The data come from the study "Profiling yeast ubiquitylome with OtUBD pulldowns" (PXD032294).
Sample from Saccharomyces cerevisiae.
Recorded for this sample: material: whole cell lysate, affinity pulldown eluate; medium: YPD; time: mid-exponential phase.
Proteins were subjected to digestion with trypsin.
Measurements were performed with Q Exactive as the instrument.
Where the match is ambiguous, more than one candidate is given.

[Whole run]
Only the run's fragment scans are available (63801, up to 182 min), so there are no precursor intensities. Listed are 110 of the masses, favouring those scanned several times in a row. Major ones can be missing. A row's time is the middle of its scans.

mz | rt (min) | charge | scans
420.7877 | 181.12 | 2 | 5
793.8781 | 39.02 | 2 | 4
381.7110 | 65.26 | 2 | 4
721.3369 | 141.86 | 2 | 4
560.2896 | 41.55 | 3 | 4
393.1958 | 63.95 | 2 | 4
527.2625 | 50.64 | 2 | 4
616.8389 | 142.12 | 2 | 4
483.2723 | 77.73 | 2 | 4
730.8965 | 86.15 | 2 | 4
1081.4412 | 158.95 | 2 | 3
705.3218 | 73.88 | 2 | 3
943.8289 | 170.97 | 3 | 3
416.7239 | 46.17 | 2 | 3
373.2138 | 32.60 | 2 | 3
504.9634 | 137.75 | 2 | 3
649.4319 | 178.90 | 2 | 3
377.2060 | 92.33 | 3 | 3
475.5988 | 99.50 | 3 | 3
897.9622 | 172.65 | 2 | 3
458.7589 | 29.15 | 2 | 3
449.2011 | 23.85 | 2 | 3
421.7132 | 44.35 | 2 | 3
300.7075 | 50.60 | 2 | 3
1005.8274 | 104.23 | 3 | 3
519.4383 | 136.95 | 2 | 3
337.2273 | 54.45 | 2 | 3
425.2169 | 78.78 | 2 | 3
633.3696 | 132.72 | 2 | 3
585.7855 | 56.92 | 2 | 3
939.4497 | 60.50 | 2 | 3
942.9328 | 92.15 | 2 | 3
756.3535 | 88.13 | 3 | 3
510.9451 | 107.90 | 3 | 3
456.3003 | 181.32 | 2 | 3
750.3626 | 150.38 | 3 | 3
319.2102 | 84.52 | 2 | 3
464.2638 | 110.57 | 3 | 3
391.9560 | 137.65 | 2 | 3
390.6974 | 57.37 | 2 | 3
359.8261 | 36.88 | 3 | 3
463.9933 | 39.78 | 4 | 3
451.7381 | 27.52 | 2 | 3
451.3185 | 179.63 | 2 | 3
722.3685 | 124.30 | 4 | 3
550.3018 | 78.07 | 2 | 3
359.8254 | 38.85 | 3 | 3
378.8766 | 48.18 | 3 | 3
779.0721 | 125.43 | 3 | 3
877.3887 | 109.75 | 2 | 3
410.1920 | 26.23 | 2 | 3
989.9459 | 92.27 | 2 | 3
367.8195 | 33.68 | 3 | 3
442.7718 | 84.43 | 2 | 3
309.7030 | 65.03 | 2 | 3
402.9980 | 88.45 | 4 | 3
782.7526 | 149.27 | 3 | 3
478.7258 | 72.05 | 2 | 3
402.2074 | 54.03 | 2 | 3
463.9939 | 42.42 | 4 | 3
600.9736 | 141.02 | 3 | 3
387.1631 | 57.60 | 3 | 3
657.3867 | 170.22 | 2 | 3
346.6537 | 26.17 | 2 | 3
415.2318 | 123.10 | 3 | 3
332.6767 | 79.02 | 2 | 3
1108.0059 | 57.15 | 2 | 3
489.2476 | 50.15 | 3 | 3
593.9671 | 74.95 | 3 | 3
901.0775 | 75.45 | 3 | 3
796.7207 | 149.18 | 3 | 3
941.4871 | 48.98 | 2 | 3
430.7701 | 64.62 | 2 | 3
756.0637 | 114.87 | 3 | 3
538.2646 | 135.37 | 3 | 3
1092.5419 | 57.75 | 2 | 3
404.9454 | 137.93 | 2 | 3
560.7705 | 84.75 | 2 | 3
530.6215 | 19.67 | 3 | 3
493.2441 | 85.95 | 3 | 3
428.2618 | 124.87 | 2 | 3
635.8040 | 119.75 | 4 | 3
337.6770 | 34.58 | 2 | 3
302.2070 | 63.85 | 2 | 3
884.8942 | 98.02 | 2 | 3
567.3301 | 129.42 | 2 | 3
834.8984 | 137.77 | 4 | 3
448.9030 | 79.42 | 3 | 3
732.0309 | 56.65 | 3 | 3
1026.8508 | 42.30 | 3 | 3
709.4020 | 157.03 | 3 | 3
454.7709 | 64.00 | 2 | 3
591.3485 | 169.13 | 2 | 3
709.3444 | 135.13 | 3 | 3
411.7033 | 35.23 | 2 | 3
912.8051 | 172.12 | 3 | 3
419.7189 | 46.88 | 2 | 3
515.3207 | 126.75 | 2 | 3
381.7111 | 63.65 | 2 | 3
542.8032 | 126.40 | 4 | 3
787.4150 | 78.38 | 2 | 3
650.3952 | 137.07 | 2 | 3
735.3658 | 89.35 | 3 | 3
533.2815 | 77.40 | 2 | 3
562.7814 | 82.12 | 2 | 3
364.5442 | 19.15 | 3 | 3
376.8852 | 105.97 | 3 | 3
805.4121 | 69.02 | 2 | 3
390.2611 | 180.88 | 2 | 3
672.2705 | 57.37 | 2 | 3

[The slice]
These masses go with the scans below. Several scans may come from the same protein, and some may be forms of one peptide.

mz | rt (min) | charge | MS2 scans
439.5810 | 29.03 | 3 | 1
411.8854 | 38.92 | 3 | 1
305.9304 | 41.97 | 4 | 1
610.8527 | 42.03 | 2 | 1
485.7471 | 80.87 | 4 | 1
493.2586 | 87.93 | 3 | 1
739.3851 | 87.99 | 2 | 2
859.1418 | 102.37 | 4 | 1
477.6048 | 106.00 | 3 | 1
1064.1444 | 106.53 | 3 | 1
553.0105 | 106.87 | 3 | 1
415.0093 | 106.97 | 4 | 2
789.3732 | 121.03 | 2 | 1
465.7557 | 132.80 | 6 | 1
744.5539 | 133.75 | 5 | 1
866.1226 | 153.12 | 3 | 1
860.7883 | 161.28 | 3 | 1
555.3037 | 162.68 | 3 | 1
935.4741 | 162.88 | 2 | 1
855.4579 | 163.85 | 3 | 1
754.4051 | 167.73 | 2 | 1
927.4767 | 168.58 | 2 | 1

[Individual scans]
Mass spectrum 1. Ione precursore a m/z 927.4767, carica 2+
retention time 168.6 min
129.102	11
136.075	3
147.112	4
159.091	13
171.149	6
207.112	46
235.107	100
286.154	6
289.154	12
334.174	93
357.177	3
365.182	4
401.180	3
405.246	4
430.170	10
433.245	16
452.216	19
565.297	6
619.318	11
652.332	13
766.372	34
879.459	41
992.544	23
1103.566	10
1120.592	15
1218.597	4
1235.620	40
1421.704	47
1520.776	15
Leading candidate: SFVVWDQIINSISSMK, probability 99%
Fragment assignments: y1 147.112; y3 365.182; y4 452.216; y5 565.297; y6 652.332; y7 766.372; y8 879.459; y9 992.544; y10 1120.592; y11 1235.620; y12 1421.704; y13 1520.776; b2 235.107; b3 334.174; b4 433.245; b5 619.318; y1-H2O 129.102; y10-NH3 1103.566; y11-NH3 1218.597; a2 207.112; a4 405.246; internal-VW 286.154; internal-DQI 357.177; internal-VWD 401.180; internal-WDQ 430.170; imm(W) 159.091

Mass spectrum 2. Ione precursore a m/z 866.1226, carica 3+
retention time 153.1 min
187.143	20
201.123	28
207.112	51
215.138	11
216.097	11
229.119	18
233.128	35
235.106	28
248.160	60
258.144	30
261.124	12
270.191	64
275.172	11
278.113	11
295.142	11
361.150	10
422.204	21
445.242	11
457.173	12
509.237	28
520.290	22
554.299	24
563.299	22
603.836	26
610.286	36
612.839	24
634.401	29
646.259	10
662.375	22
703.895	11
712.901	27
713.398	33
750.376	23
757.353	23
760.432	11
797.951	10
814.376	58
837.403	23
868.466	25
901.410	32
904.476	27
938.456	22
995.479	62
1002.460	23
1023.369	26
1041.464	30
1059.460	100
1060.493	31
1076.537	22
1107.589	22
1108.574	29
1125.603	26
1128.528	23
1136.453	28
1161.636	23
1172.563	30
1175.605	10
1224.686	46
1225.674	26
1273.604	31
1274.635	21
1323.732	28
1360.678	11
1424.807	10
Leading candidate: RLPPGLSM[Oxidation]LGSVVTLGTSGFTSM[Oxidation]QK, probability 99%
Fragment assignments: y2 275.172; y3 422.204; y4 509.237; y5 610.286; y6 757.353; y7 814.376; y8 901.410; y9 1002.460; y10 1059.460; y11 1172.563; y12 1273.604; y18++ 938.456; b2 270.191; b6 634.401; b8 868.466; b11 1125.603; b11++ 563.299; b12 1224.686; b12++ 612.839; b13 1323.732; b13++ 662.375; b14 1424.807; b14++ 712.901; b16++ 797.951; y2-NH3 258.144; y4-CH4SO 445.242; y7-CH4SO 750.376; y8-CH4SO 837.403; y10-CH4SO 995.479; y10-H2O 1041.464; b11-H2O 1107.589; b11-NH3 1108.574; b11-H2O++ 554.299; b12-H2O++ 603.836; b14-H2O++ 703.895; b15-H2O++ 760.432; internal-TL-CO 187.143; internal-LS 201.123; internal-TL 215.138; internal-M[Oxidation]L 261.124; b14++ M+1 713.398

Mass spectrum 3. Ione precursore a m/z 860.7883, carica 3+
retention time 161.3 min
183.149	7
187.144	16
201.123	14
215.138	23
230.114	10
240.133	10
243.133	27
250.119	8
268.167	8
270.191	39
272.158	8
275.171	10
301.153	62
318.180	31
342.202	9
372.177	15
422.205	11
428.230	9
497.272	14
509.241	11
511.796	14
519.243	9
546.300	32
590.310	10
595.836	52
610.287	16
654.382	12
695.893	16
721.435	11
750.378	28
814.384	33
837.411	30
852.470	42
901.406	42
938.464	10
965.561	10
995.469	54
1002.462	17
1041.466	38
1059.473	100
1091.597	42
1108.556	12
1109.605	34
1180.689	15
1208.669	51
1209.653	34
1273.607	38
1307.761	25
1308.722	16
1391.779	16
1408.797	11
Relative to scan 2, this peptide measures about 16.00 Da lighter. Recurring here: that scan's y3, y4, y5, y7, y8, y9, y10 and y12. Shifted by that mass, divided by the ion's charge: that scan's b8 to 852.470, b11 to 1109.605, b12 to 1208.669, b13++ to 654.382, b14 to 1408.797.
Leading candidate: RLPPGLSMLGSVVTLGTSGFTSM[Oxidation]QK, probability 99%
Fragment assignments: y2 275.171; y3 422.205; y4 509.241; y5 610.287; y7 814.384; y8 901.406; y9 1002.462; y10 1059.473; y12 1273.607; b2 270.191; b7 721.435; b8 852.470; b9 965.561; b10++ 511.796; b11 1109.605; b12 1208.669; b13 1307.761; b13++ 654.382; b14 1408.797; y7-CH4SO 750.378; y8-CH4SO 837.411; y10-H2O 1041.466; y11-CH4SO 1108.556; b11-H2O 1091.597; b11-H2O++ 546.300; b12-H2O++ 595.836; b14-NH3 1391.779; b14-H2O++ 695.893; a12 1180.689; internal-TL-CO 187.144; internal-LS 201.123; internal-TL 215.138; internal-PGL 268.167; internal-TLG 272.158

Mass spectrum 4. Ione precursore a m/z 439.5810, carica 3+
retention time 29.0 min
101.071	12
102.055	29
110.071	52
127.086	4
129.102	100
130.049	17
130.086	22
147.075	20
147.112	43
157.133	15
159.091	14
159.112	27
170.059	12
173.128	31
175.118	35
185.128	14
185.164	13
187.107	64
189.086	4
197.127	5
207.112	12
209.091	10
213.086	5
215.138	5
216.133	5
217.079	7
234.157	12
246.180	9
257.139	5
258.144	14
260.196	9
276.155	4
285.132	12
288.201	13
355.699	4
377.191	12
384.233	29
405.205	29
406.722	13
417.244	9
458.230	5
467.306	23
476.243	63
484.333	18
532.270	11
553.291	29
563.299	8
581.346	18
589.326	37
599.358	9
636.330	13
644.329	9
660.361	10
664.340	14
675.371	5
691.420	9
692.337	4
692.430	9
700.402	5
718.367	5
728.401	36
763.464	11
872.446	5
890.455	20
Leading candidate: KKTANNQTNGIK, probability 99%
Fragment assignments: y1 147.112; y2 260.196; y3++ 159.112; y4++ 216.133; y6 660.361; b2++ 129.102; y1-NH3 130.086; y5-NH3++ 258.144; imm(Q) 101.071

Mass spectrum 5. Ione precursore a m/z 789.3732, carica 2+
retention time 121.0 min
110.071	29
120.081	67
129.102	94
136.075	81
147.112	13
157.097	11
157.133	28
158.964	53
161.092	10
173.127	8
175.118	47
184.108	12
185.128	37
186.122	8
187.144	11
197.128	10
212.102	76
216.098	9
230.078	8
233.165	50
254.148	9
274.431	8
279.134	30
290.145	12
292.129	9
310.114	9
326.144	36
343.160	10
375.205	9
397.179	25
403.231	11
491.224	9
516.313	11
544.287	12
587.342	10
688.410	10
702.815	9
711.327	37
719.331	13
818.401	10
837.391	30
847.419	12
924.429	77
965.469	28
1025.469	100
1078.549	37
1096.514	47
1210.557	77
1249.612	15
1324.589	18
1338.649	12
Leading candidate: GVPNNATSC[Methylthio]TALLDR, probability 99%
Fragment assignments: y1 175.118; y2 290.145; y3 403.231; y4 516.313; y5 587.342; y7 837.391; y8 924.429; y9 1025.469; y10 1096.514; y11 1210.557; y12 1324.589; y13++ 711.327; b2 157.097; b3 254.148; y13-NH3++ 702.815; a2 129.102; internal-AL-CO 157.133; internal-PN-CO 184.108; internal-AL 185.128; internal-VP 197.128; internal-PN 212.102; internal-PNN 326.144; internal-PNNA 397.179

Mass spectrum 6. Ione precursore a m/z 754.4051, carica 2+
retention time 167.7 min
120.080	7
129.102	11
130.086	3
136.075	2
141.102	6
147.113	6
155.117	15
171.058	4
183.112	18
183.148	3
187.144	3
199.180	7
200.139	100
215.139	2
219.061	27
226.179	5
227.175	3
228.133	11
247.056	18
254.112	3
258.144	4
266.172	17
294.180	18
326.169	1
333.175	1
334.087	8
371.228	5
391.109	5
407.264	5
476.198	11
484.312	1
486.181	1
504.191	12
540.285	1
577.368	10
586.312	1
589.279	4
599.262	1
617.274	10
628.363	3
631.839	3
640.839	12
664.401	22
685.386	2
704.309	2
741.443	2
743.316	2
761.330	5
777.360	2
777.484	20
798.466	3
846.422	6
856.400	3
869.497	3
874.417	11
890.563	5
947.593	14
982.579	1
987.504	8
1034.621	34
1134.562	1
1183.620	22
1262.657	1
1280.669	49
Leading candidate: NIPC[Methylthio]SGLLSGLIFK, probability 99%
Fragment assignments: y1 147.113; y2 294.180; y3 407.264; y5 577.368; y6 664.401; y7 777.484; y8 890.563; y9 947.593; y10 1034.621; y11 1183.620; y12 1280.669; y12++ 640.839; b2 228.133; y1-H2O 129.102; y1-NH3 130.086; y12-H2O 1262.657; y12-H2O++ 631.839; a2 200.139; internal-LL-CO 199.180; internal-PC[Methylthio]-CO 219.061; internal-LL 227.175; internal-PC[Methylthio] 247.056; internal-SGL 258.144; internal-PC[Methylthio]S 334.087; internal-SGLL 371.228; internal-PC[Methylthio]SG 391.109; internal-PC[Methylthio]SGL 504.191; internal-PC[Methylthio]SGLL 617.274; imm(F) 120.080

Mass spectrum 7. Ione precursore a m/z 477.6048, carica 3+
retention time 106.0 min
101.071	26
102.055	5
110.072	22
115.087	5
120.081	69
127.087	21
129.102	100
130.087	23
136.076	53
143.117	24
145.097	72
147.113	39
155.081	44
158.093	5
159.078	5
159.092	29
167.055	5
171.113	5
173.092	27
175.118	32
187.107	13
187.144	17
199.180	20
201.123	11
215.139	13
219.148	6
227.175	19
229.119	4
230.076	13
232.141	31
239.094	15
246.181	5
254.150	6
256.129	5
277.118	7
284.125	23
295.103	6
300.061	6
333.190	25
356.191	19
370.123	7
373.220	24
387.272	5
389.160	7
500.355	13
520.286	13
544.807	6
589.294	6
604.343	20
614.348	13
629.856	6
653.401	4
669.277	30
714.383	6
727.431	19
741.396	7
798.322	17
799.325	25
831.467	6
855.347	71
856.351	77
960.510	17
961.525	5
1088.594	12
Leading candidate: TAGLKENLGTLWK, probability 99%
Fragment assignments: y1 147.113; y2 333.190; y5 604.343; y7 831.467; y8 960.510; y9 1088.594; y9++ 544.807; y11++ 629.856; b2 173.092; b7 714.383; y1-H2O 129.102; y1-NH3 130.087; b2-H2O 155.081; a2 145.097; imm(E) 102.055; imm(W) 159.092

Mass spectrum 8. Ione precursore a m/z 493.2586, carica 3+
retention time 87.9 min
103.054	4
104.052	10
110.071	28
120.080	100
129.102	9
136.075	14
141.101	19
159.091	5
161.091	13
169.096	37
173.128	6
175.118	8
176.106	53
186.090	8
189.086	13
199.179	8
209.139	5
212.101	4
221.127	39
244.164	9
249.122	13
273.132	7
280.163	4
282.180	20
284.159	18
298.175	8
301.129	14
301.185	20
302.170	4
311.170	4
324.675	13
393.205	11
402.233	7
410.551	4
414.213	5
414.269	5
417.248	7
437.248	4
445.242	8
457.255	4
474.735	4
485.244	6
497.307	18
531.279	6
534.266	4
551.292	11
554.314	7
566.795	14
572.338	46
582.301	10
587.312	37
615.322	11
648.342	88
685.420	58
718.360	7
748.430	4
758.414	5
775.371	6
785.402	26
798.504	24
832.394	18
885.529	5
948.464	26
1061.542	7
Leading candidate: FTPAIYHPNVYR, probability 99%
Fragment assignments: y1 175.118; y3 437.248; y4 551.292; y5 648.342; y5++ 324.675; y6 785.402; y6++ 393.205; y7 948.464; y7++ 474.735; y8 1061.542; y8++ 531.279; y9++ 566.795; y10++ 615.322; y10+++ 410.551; b2 249.122; y4-NH3 534.266; a2 221.127; internal-PA-CO 141.101; internal-PA 169.096; internal-PN 212.101; internal-YH-CO 273.132; internal-PAI 282.180; internal-YH 301.129; internal-PNV 311.170; internal-IYH 414.213; internal-PAIY 445.242; internal-PAIYH 582.301; imm(H) 110.071; imm(F) 120.080; imm(Y) 136.075

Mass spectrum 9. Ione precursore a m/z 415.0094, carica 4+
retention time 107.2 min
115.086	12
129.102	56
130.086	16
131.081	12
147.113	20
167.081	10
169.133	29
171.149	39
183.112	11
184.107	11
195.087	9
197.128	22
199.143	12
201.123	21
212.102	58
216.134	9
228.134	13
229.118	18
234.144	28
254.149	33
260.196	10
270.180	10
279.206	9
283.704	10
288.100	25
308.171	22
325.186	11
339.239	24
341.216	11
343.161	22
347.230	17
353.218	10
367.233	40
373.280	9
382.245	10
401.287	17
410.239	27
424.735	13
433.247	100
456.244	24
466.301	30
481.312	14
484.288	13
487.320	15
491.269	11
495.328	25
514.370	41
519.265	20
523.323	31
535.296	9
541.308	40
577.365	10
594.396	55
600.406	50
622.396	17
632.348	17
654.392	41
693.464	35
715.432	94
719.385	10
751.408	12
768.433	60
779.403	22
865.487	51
Leading candidate: VKPVGIVVPNLGHLSK, probability 99%
Fragment assignments: y1 147.113; y2 234.144; y3 347.230; y4 484.288; y5 541.308; y6 654.392; y7 768.433; y8 865.487; y8++ 433.247; y14++ 715.432; b5 481.312; b6 594.396; b7 693.464; y1-H2O 129.102; y1-NH3 130.086; y2-H2O 216.134; y7-NH3 751.408; y8-NH3++ 424.735; b6-NH3 577.365; internal-PVG 254.149; internal-VGI 270.180; internal-LGH 308.171; internal-PNL 325.186; internal-PVGI 367.233; internal-KPVG 382.245; internal-VVPN 410.239; internal-PVGIV 466.301; internal-PNLGH 519.265; internal-PNLGHL 632.348

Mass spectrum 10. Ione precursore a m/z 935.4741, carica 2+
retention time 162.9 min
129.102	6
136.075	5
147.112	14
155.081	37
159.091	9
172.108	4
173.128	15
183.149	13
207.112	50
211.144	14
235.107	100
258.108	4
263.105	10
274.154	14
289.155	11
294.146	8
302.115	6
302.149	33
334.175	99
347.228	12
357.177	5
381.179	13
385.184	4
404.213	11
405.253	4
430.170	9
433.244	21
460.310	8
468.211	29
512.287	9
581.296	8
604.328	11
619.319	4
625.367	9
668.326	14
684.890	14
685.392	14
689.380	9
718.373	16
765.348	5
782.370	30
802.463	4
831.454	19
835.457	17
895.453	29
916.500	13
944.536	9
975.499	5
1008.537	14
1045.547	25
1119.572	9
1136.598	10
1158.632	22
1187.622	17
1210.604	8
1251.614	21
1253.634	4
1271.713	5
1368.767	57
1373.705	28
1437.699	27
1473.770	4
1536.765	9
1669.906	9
Compared with scan 1, the neutral mass is about 15.99 Da heavier. Recurring here: scan 1's b2, b3, b4, b5 and y1. Moved by the same mass: that scan's y3 to 381.179, y4 to 468.211, y5 to 581.296, y6 to 668.326, y7 to 782.370.
Leading candidate: SFVVWDQIINSISSM[Oxidation]K, probability 99%
Fragment assignments: y1 147.112; y2 294.146; y3 381.179; y4 468.211; y5 581.296; y6 668.326; y7 782.370; y8 895.453; y9 1008.537; y10 1136.598; y11 1251.614; y12 1437.699; y13 1536.765; b2 235.107; b3 334.175; b4 433.244; b5 619.319; b8 975.499; y1-H2O 129.102; y4-CH4SO 404.213; y6-CH4SO 604.328; y7-CH4SO 718.373; y7-NH3 765.348; y8-CH4SO 831.454; y9-CH4SO 944.536; y10-NH3 1119.572; y11-CH4SO 1187.622; y12-CH4SO 1373.705; a2 207.112; internal-WD 302.115; internal-DQI 357.177; internal-WDQ 430.170; imm(W) 159.091

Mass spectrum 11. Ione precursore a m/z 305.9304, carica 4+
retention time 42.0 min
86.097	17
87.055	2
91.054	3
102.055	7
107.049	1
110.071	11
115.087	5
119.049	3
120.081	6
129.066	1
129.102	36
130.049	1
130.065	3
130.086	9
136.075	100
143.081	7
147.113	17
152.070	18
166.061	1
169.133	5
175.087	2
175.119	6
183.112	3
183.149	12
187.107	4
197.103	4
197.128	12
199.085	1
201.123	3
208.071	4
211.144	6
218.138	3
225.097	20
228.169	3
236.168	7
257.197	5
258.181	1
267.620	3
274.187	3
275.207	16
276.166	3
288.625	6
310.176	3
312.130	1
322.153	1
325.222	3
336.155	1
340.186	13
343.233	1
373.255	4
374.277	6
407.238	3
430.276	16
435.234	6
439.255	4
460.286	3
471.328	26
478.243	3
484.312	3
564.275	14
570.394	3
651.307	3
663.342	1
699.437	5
Leading candidate: SSHPIEVPVKK, probability 98%
Fragment assignments: y1 147.113; y2 275.207; y3 374.277; y4 471.328; y4++ 236.168; y5 570.394; y6 699.437; b3 312.130; b6 651.307; y1-H2O 129.102; y1-NH3 130.086; y2-H2O 257.197; y2-NH3 258.181; internal-SHP 322.153; internal-PVK 325.222; internal-PIE 340.186; internal-SHPI 435.234; internal-PIEV 439.255; imm(L/I) 86.097; imm(E) 102.055; imm(H) 110.071

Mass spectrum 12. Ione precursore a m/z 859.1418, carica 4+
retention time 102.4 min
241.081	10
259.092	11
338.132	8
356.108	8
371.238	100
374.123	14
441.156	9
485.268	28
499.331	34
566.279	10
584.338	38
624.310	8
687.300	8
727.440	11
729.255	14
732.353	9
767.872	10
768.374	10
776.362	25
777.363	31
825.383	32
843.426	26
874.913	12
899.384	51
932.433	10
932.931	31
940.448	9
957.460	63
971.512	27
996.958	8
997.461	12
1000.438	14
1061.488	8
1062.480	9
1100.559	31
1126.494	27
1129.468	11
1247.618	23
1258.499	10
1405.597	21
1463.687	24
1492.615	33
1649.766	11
Leading candidate: DKGAIVSGDNPEEEEDVDASEFEEDEVKPVR, probability 99%
Fragment assignments: y3 371.238; y4 499.331; y6 727.440; y8 971.512; y9 1100.559; y10 1247.618; y10++ 624.310; y12 1463.687; y12++ 732.353; y13++ 767.872; y14 1649.766; y14++ 825.383; y15++ 874.913; y16++ 932.433; y17++ 996.958; y18++ 1061.488; b5 485.268; b6 584.338; b9 843.426; b10 957.460; b10-NH3 940.448; internal-EE-H2O 241.081; internal-EE 259.092; internal-PEEEED 729.255; y13++ M+1 768.374; y17++ M+1 997.461

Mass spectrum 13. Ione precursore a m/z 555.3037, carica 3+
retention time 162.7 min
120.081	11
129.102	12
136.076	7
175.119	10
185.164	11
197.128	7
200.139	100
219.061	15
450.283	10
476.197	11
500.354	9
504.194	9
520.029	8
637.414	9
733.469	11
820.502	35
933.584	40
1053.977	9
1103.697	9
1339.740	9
Against scan 6, this peptide measures about 156.09 Da heavier. Moved by the same mass: that scan's y2 to 450.283 (y3 here), y5 to 733.469 (y6 here), y6 to 820.502 (y7 here), y7 to 933.584 (y8 here), y9 to 1103.697 (y10 here).
Leading candidate: NIPC[Methylthio]SGLLSGLIFKR, probability 99%
Fragment assignments: y1 175.119; y3 450.283; y6 733.469; y7 820.502; y8 933.584; y10 1103.697; y12 1339.740; a2 200.139; internal-PC[Methylthio]SGL 504.194; imm(F) 120.081

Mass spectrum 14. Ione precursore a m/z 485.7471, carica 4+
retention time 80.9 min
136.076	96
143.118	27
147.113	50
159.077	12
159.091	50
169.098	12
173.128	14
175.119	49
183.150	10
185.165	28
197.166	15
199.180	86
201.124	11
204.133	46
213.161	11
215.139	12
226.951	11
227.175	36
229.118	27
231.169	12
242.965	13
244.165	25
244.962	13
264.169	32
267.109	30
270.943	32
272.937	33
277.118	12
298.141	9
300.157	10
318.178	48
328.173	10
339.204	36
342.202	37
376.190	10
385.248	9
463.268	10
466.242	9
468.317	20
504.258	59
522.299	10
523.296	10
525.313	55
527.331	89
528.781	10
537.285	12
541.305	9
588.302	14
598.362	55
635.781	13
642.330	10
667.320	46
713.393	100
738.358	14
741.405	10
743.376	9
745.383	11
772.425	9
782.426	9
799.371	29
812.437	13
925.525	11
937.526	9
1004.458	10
Leading candidate: KIDSIIHEHEAYWNGK, probability 99%
Fragment assignments: y1 147.113; y2 204.133; y3 318.178; y4 504.258; y5 667.320; y6 738.358; y8 1004.458; y10++ 635.781; b9++ 537.285; b3-H2O 339.204; b9-NH3++ 528.781; imm(Y) 136.076; imm(W) 159.091

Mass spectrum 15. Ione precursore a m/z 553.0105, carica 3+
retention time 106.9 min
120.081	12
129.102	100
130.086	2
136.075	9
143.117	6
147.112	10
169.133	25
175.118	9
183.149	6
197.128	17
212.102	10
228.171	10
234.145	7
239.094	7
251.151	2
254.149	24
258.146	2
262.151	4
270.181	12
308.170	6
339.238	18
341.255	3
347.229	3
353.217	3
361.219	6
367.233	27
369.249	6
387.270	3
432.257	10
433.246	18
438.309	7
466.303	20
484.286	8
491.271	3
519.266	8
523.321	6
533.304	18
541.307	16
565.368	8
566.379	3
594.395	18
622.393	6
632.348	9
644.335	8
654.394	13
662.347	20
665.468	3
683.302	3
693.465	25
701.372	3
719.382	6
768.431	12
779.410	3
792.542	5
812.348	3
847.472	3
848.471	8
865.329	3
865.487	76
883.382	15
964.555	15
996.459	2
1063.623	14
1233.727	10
The same neutral mass as scan 9, in a different charge state and at about the same time. Shared peaks include scan 9's y2, y3, y4, y5, y6, y7, y8 and y8++.
Leading candidate: VKPVGIVVPNLGHLSK, probability 99%
Fragment assignments: y1 147.112; y2 234.145; y3 347.229; y4 484.286; y5 541.307; y6 654.394; y7 768.431; y8 865.487; y8++ 433.246; y9 964.555; y10 1063.623; y12 1233.727; b2 228.171; b6 594.395; b7 693.465; y1-H2O 129.102; y1-NH3 130.086; y5-H2O++ 262.151; y8-H2O 847.472; a7 665.468; internal-PVG 254.149; internal-VGI 270.181; internal-LGH 308.170; internal-PVGI 367.233; internal-VGIV 369.249; internal-PVGIV 466.303; internal-PNLGH 519.266; internal-PVGIVV 565.368; internal-PNLGHL 632.348

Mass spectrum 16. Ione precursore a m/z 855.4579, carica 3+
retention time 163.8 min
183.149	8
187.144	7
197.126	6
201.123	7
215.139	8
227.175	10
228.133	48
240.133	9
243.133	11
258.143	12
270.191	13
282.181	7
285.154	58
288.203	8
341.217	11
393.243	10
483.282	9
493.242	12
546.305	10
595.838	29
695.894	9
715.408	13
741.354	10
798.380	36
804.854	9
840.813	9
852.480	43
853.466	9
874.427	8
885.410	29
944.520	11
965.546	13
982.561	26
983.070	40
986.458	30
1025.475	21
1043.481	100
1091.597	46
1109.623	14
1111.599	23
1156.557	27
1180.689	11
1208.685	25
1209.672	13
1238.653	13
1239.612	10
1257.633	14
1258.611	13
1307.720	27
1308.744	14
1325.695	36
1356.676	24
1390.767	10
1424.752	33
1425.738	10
Compared with scan 3, this peptide measures about 15.99 Da lighter. Recurring here: that scan's b2, b8, b9, b11 and b12. Moved by the same mass: that scan's y4 to 493.242, y7 to 798.380, y8 to 885.410, y9 to 986.458, y10 to 1043.481.
Leading candidate: RLPPGLSMLGSVVTLGTSGFTSMQK, probability 99%
Fragment assignments: y4 493.242; y6 741.354; y7 798.380; y8 885.410; y9 986.458; y10 1043.481; y11 1156.557; y13 1356.676; b2 270.191; b8 852.480; b9 965.546; b9++ 483.282; b11 1109.623; b12 1208.685; y2-NH3 258.143; y10-H2O 1025.475; y12-H2O 1239.612; b11-H2O 1091.597; b11-H2O++ 546.305; b12-H2O++ 595.838; b14-H2O 1390.767; b14-H2O++ 695.894; a12 1180.689; internal-TL-CO 187.144; internal-TL-H2O 197.126; internal-LS 201.123; internal-TL 215.139

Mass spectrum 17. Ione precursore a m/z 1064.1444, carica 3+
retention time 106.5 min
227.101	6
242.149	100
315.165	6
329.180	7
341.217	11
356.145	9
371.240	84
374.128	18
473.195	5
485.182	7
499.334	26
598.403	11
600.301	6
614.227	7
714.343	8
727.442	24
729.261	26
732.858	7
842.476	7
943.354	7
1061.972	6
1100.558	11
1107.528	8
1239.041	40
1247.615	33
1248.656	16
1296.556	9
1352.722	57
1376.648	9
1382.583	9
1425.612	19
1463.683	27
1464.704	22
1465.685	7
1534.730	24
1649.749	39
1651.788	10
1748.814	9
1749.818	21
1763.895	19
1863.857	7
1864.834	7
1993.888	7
Against scan 12, this peptide measures about 243.13 Da lighter. Recurring here: scan 12's y3, y4, y6, y9, y10, y12 and y14. Moved by the same mass: scan 12's b5 to 242.149 (b3 here), b6 to 341.217 (b4 here), b9 to 600.301 (b7 here), b10 to 714.343 (b8 here).
Leading candidate: GAIVSGDNPEEEEDVDASEFEEDEVKPVR, probability 99%
Fragment assignments: y3 371.240; y4 499.334; y5 598.403; y6 727.442; y7 842.476; y9 1100.558; y10 1247.615; y11 1376.648; y12 1463.683; y13 1534.730; y14 1649.749; y15 1748.814; y16 1863.857; y21++ 1239.041; y25++ 1425.612; b3 242.149; b4 341.217; b7 600.301; b8 714.343; internal-PE 227.101; internal-PEE 356.145; internal-SGDN 374.128; internal-PEEEE 614.227; internal-PEEEED 729.261

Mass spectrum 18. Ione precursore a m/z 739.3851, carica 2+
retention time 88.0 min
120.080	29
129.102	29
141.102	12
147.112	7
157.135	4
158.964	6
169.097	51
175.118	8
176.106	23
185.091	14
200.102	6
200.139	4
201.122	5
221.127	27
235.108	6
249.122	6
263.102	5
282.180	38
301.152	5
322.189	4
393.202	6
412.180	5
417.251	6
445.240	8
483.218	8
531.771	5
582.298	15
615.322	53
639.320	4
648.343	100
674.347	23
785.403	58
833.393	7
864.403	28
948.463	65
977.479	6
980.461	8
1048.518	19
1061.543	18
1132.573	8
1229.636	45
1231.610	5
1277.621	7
Same neutral mass as scan 8, at another charge and at about the same time. Shared peaks include that scan's b2, y1, y5, y6, y6++, y7, y8 and y10++.
Leading candidate: FTPAIYHPNVYR, probability 99%
Fragment assignments: y1 175.118; y5 648.343; y6 785.403; y6++ 393.202; y7 948.463; y8 1061.543; y9 1132.573; y10 1229.636; y10++ 615.322; b2 249.122; a2 221.127; internal-PA-CO 141.102; internal-PA 169.097; internal-PAI 282.180; internal-PAIY 445.240; internal-PAIYH 582.298; imm(F) 120.080

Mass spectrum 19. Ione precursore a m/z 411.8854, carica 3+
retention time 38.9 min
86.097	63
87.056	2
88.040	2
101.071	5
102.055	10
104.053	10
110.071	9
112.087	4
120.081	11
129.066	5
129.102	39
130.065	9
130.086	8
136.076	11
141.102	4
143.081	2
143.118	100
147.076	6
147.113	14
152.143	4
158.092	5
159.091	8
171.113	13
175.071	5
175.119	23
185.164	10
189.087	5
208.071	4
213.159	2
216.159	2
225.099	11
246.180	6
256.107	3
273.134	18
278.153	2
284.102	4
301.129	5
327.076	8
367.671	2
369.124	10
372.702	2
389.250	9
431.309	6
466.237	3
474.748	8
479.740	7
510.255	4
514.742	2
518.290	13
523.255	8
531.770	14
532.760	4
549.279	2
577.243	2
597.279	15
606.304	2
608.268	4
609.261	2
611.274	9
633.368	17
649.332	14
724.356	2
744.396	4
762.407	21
Leading candidate: GINWESDKKR via the M+1 peak, probability 99%
Fragment assignments: y1 175.119; y3 431.309; y3++ 216.159; y5 633.368; y6 762.407; y7++ 474.748; y8++ 531.770; b2 171.113; y1-NH3 158.092; y6-H2O 744.396; y6-H2O++ 372.702; y7-NH3++ 466.237; y8-NH3++ 523.255; a2 143.118; internal-NW-CO 273.134; internal-NW 301.129; imm(L/I) 86.097; imm(N) 87.056; imm(D) 88.040; imm(E) 102.055; imm(R-NH3) 112.087; imm(W) 159.091

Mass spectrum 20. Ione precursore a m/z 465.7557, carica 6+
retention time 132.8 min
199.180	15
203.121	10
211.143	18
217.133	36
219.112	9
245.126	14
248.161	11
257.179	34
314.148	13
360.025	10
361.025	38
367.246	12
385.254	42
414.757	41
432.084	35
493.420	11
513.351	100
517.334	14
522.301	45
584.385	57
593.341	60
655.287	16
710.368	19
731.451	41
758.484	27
Leading candidate: IPIGYWHVEDGKHLDSLPFAPLRK via the M+1 peak, probability 60%
Fragment assignments: y4 513.351; y4++ 257.179; y5 584.385; y6 731.451; y7++ 414.757; b2 211.143; internal-PF-CO 217.133; internal-FA 219.112; internal-PF 245.126; internal-PLR 367.246

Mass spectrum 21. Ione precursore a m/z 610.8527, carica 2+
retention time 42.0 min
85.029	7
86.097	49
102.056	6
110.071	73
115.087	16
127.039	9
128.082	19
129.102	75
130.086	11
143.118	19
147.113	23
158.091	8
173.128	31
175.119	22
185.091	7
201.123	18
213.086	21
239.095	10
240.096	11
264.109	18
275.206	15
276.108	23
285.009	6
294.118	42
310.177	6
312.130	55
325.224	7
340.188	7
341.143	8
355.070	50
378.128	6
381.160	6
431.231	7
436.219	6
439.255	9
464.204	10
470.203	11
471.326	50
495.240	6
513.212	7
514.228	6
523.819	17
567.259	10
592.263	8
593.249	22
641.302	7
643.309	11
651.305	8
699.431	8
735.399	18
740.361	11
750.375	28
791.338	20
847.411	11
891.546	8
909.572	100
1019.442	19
Same neutral mass as scan 11, in a different charge state and at about the same time. Recurring here: that scan's b3, b6, y1, y2, y4 and y6.
Leading candidate: SSHPIEVPVKK, probability 99%
Fragment assignments: y1 147.113; y2 275.206; y4 471.326; y6 699.431; y8 909.572; y9++ 523.819; b3 312.130; b6 651.305; b7 750.375; y1-H2O 129.102; y1-NH3 130.086; b3-H2O 294.118; internal-PVK 325.224; internal-PIE 340.188; internal-PIEV 439.255; imm(L/I) 86.097; imm(E) 102.056; imm(H) 110.071

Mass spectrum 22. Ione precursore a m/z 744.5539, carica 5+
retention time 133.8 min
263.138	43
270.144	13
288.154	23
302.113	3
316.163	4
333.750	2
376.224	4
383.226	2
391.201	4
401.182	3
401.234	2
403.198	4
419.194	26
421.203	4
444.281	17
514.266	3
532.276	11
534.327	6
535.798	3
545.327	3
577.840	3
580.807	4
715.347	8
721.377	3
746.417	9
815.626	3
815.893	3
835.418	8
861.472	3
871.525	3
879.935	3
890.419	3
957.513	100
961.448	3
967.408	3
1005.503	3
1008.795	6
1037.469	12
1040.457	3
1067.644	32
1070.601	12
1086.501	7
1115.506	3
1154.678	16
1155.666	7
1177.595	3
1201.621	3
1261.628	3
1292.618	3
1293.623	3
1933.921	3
Leading candidate: YVLSFSEDQIRGEDASYETVHDATGINC[Methylthio]KPLSK, probability 90%
Fragment assignments: y4 444.281; y6 721.377; y7 835.418; y9 1005.503; y11 1177.595; y12 1292.618; y13++ 715.347; y16++ 879.935; y17++ 961.448; b2 263.138; b3 376.224; b16-H2O++ 890.419; y12 M+1 1293.623
Probable second peptide in the scan: SSLMIPNPQQFVK [z=2] - b3 288.154; b4 419.194; b5 532.276; y6 746.417; y8 957.513; y9 1070.601

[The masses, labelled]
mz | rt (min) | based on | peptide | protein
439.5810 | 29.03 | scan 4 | KKTANNQTNGIK | HIR2
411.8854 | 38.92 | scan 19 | GINWESDKKR via the M+1 peak | LEM3
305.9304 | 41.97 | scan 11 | SSHPIEVPVKK | APE2
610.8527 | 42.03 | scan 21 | SSHPIEVPVKK | APE2
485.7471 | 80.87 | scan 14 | KIDSIIHEHEAYWNGK | YBR056W
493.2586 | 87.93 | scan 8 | FTPAIYHPNVYR | CDC34
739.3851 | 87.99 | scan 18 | FTPAIYHPNVYR | CDC34
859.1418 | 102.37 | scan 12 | DKGAIVSGDNPEEEEDVDASEFEEDEVKPVR | LEM3
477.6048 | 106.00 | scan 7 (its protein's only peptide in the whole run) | TAGLKENLGTLWK | KTR7 (rests on one peptide)
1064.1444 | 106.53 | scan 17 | GAIVSGDNPEEEEDVDASEFEEDEVKPVR | LEM3
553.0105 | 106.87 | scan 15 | VKPVGIVVPNLGHLSK | FAA4
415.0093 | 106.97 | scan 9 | VKPVGIVVPNLGHLSK | FAA4
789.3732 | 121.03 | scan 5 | GVPNNATSC[Methylthio]TALLDR | HIR2
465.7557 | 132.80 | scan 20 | IPIGYWHVEDGKHLDSLPFAPLRK via the M+1 peak (uncertain) | YBR056W, if the peptide is right
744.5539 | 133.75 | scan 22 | YVLSFSEDQIRGEDASYETVHDATGINC[Methylthio]KPLSK | LEM3
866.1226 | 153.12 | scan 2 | RLPPGLSM[Oxidation]LGSVVTLGTSGFTSM[Oxidation]QK | APE2
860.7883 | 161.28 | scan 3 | RLPPGLSMLGSVVTLGTSGFTSM[Oxidation]QK | APE2
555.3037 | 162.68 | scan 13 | NIPC[Methylthio]SGLLSGLIFKR | FAA4
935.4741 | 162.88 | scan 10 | SFVVWDQIINSISSM[Oxidation]K | APE2
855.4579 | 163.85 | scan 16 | RLPPGLSMLGSVVTLGTSGFTSMQK | APE2
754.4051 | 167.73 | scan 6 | NIPC[Methylthio]SGLLSGLIFK | FAA4
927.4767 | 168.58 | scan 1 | SFVVWDQIINSISSMK | APE2

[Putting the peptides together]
- Scans 1, 2, 3, 10, 11, 16 and 21: 3 peptides of Aminopeptidase 2, mitochondrial (APE2, P32454). These scans cover residues 459-469, 682-697 and 877-901 of its 952 residues.
- Scans 4 and 5: 2 peptides of Protein HIR2 (HIR2, P32480). These scans cover residues 235-249 and 421-432 of its 875 residues.
- Scans 6, 9, 13 and 15: 3 peptides of Long-chain-fatty-acid--CoA ligase 4 (FAA4, P47912). These scans cover residues 400-414 and 589-604 of its 694 residues.
- Scans 12, 17, 19 and 22: 4 peptides of Phospholipid-transporting ATPase accessory subunit LEM3 (LEM3, P42838). These scans cover residues 17-47, 189-221 and 263-272 of its 414 residues.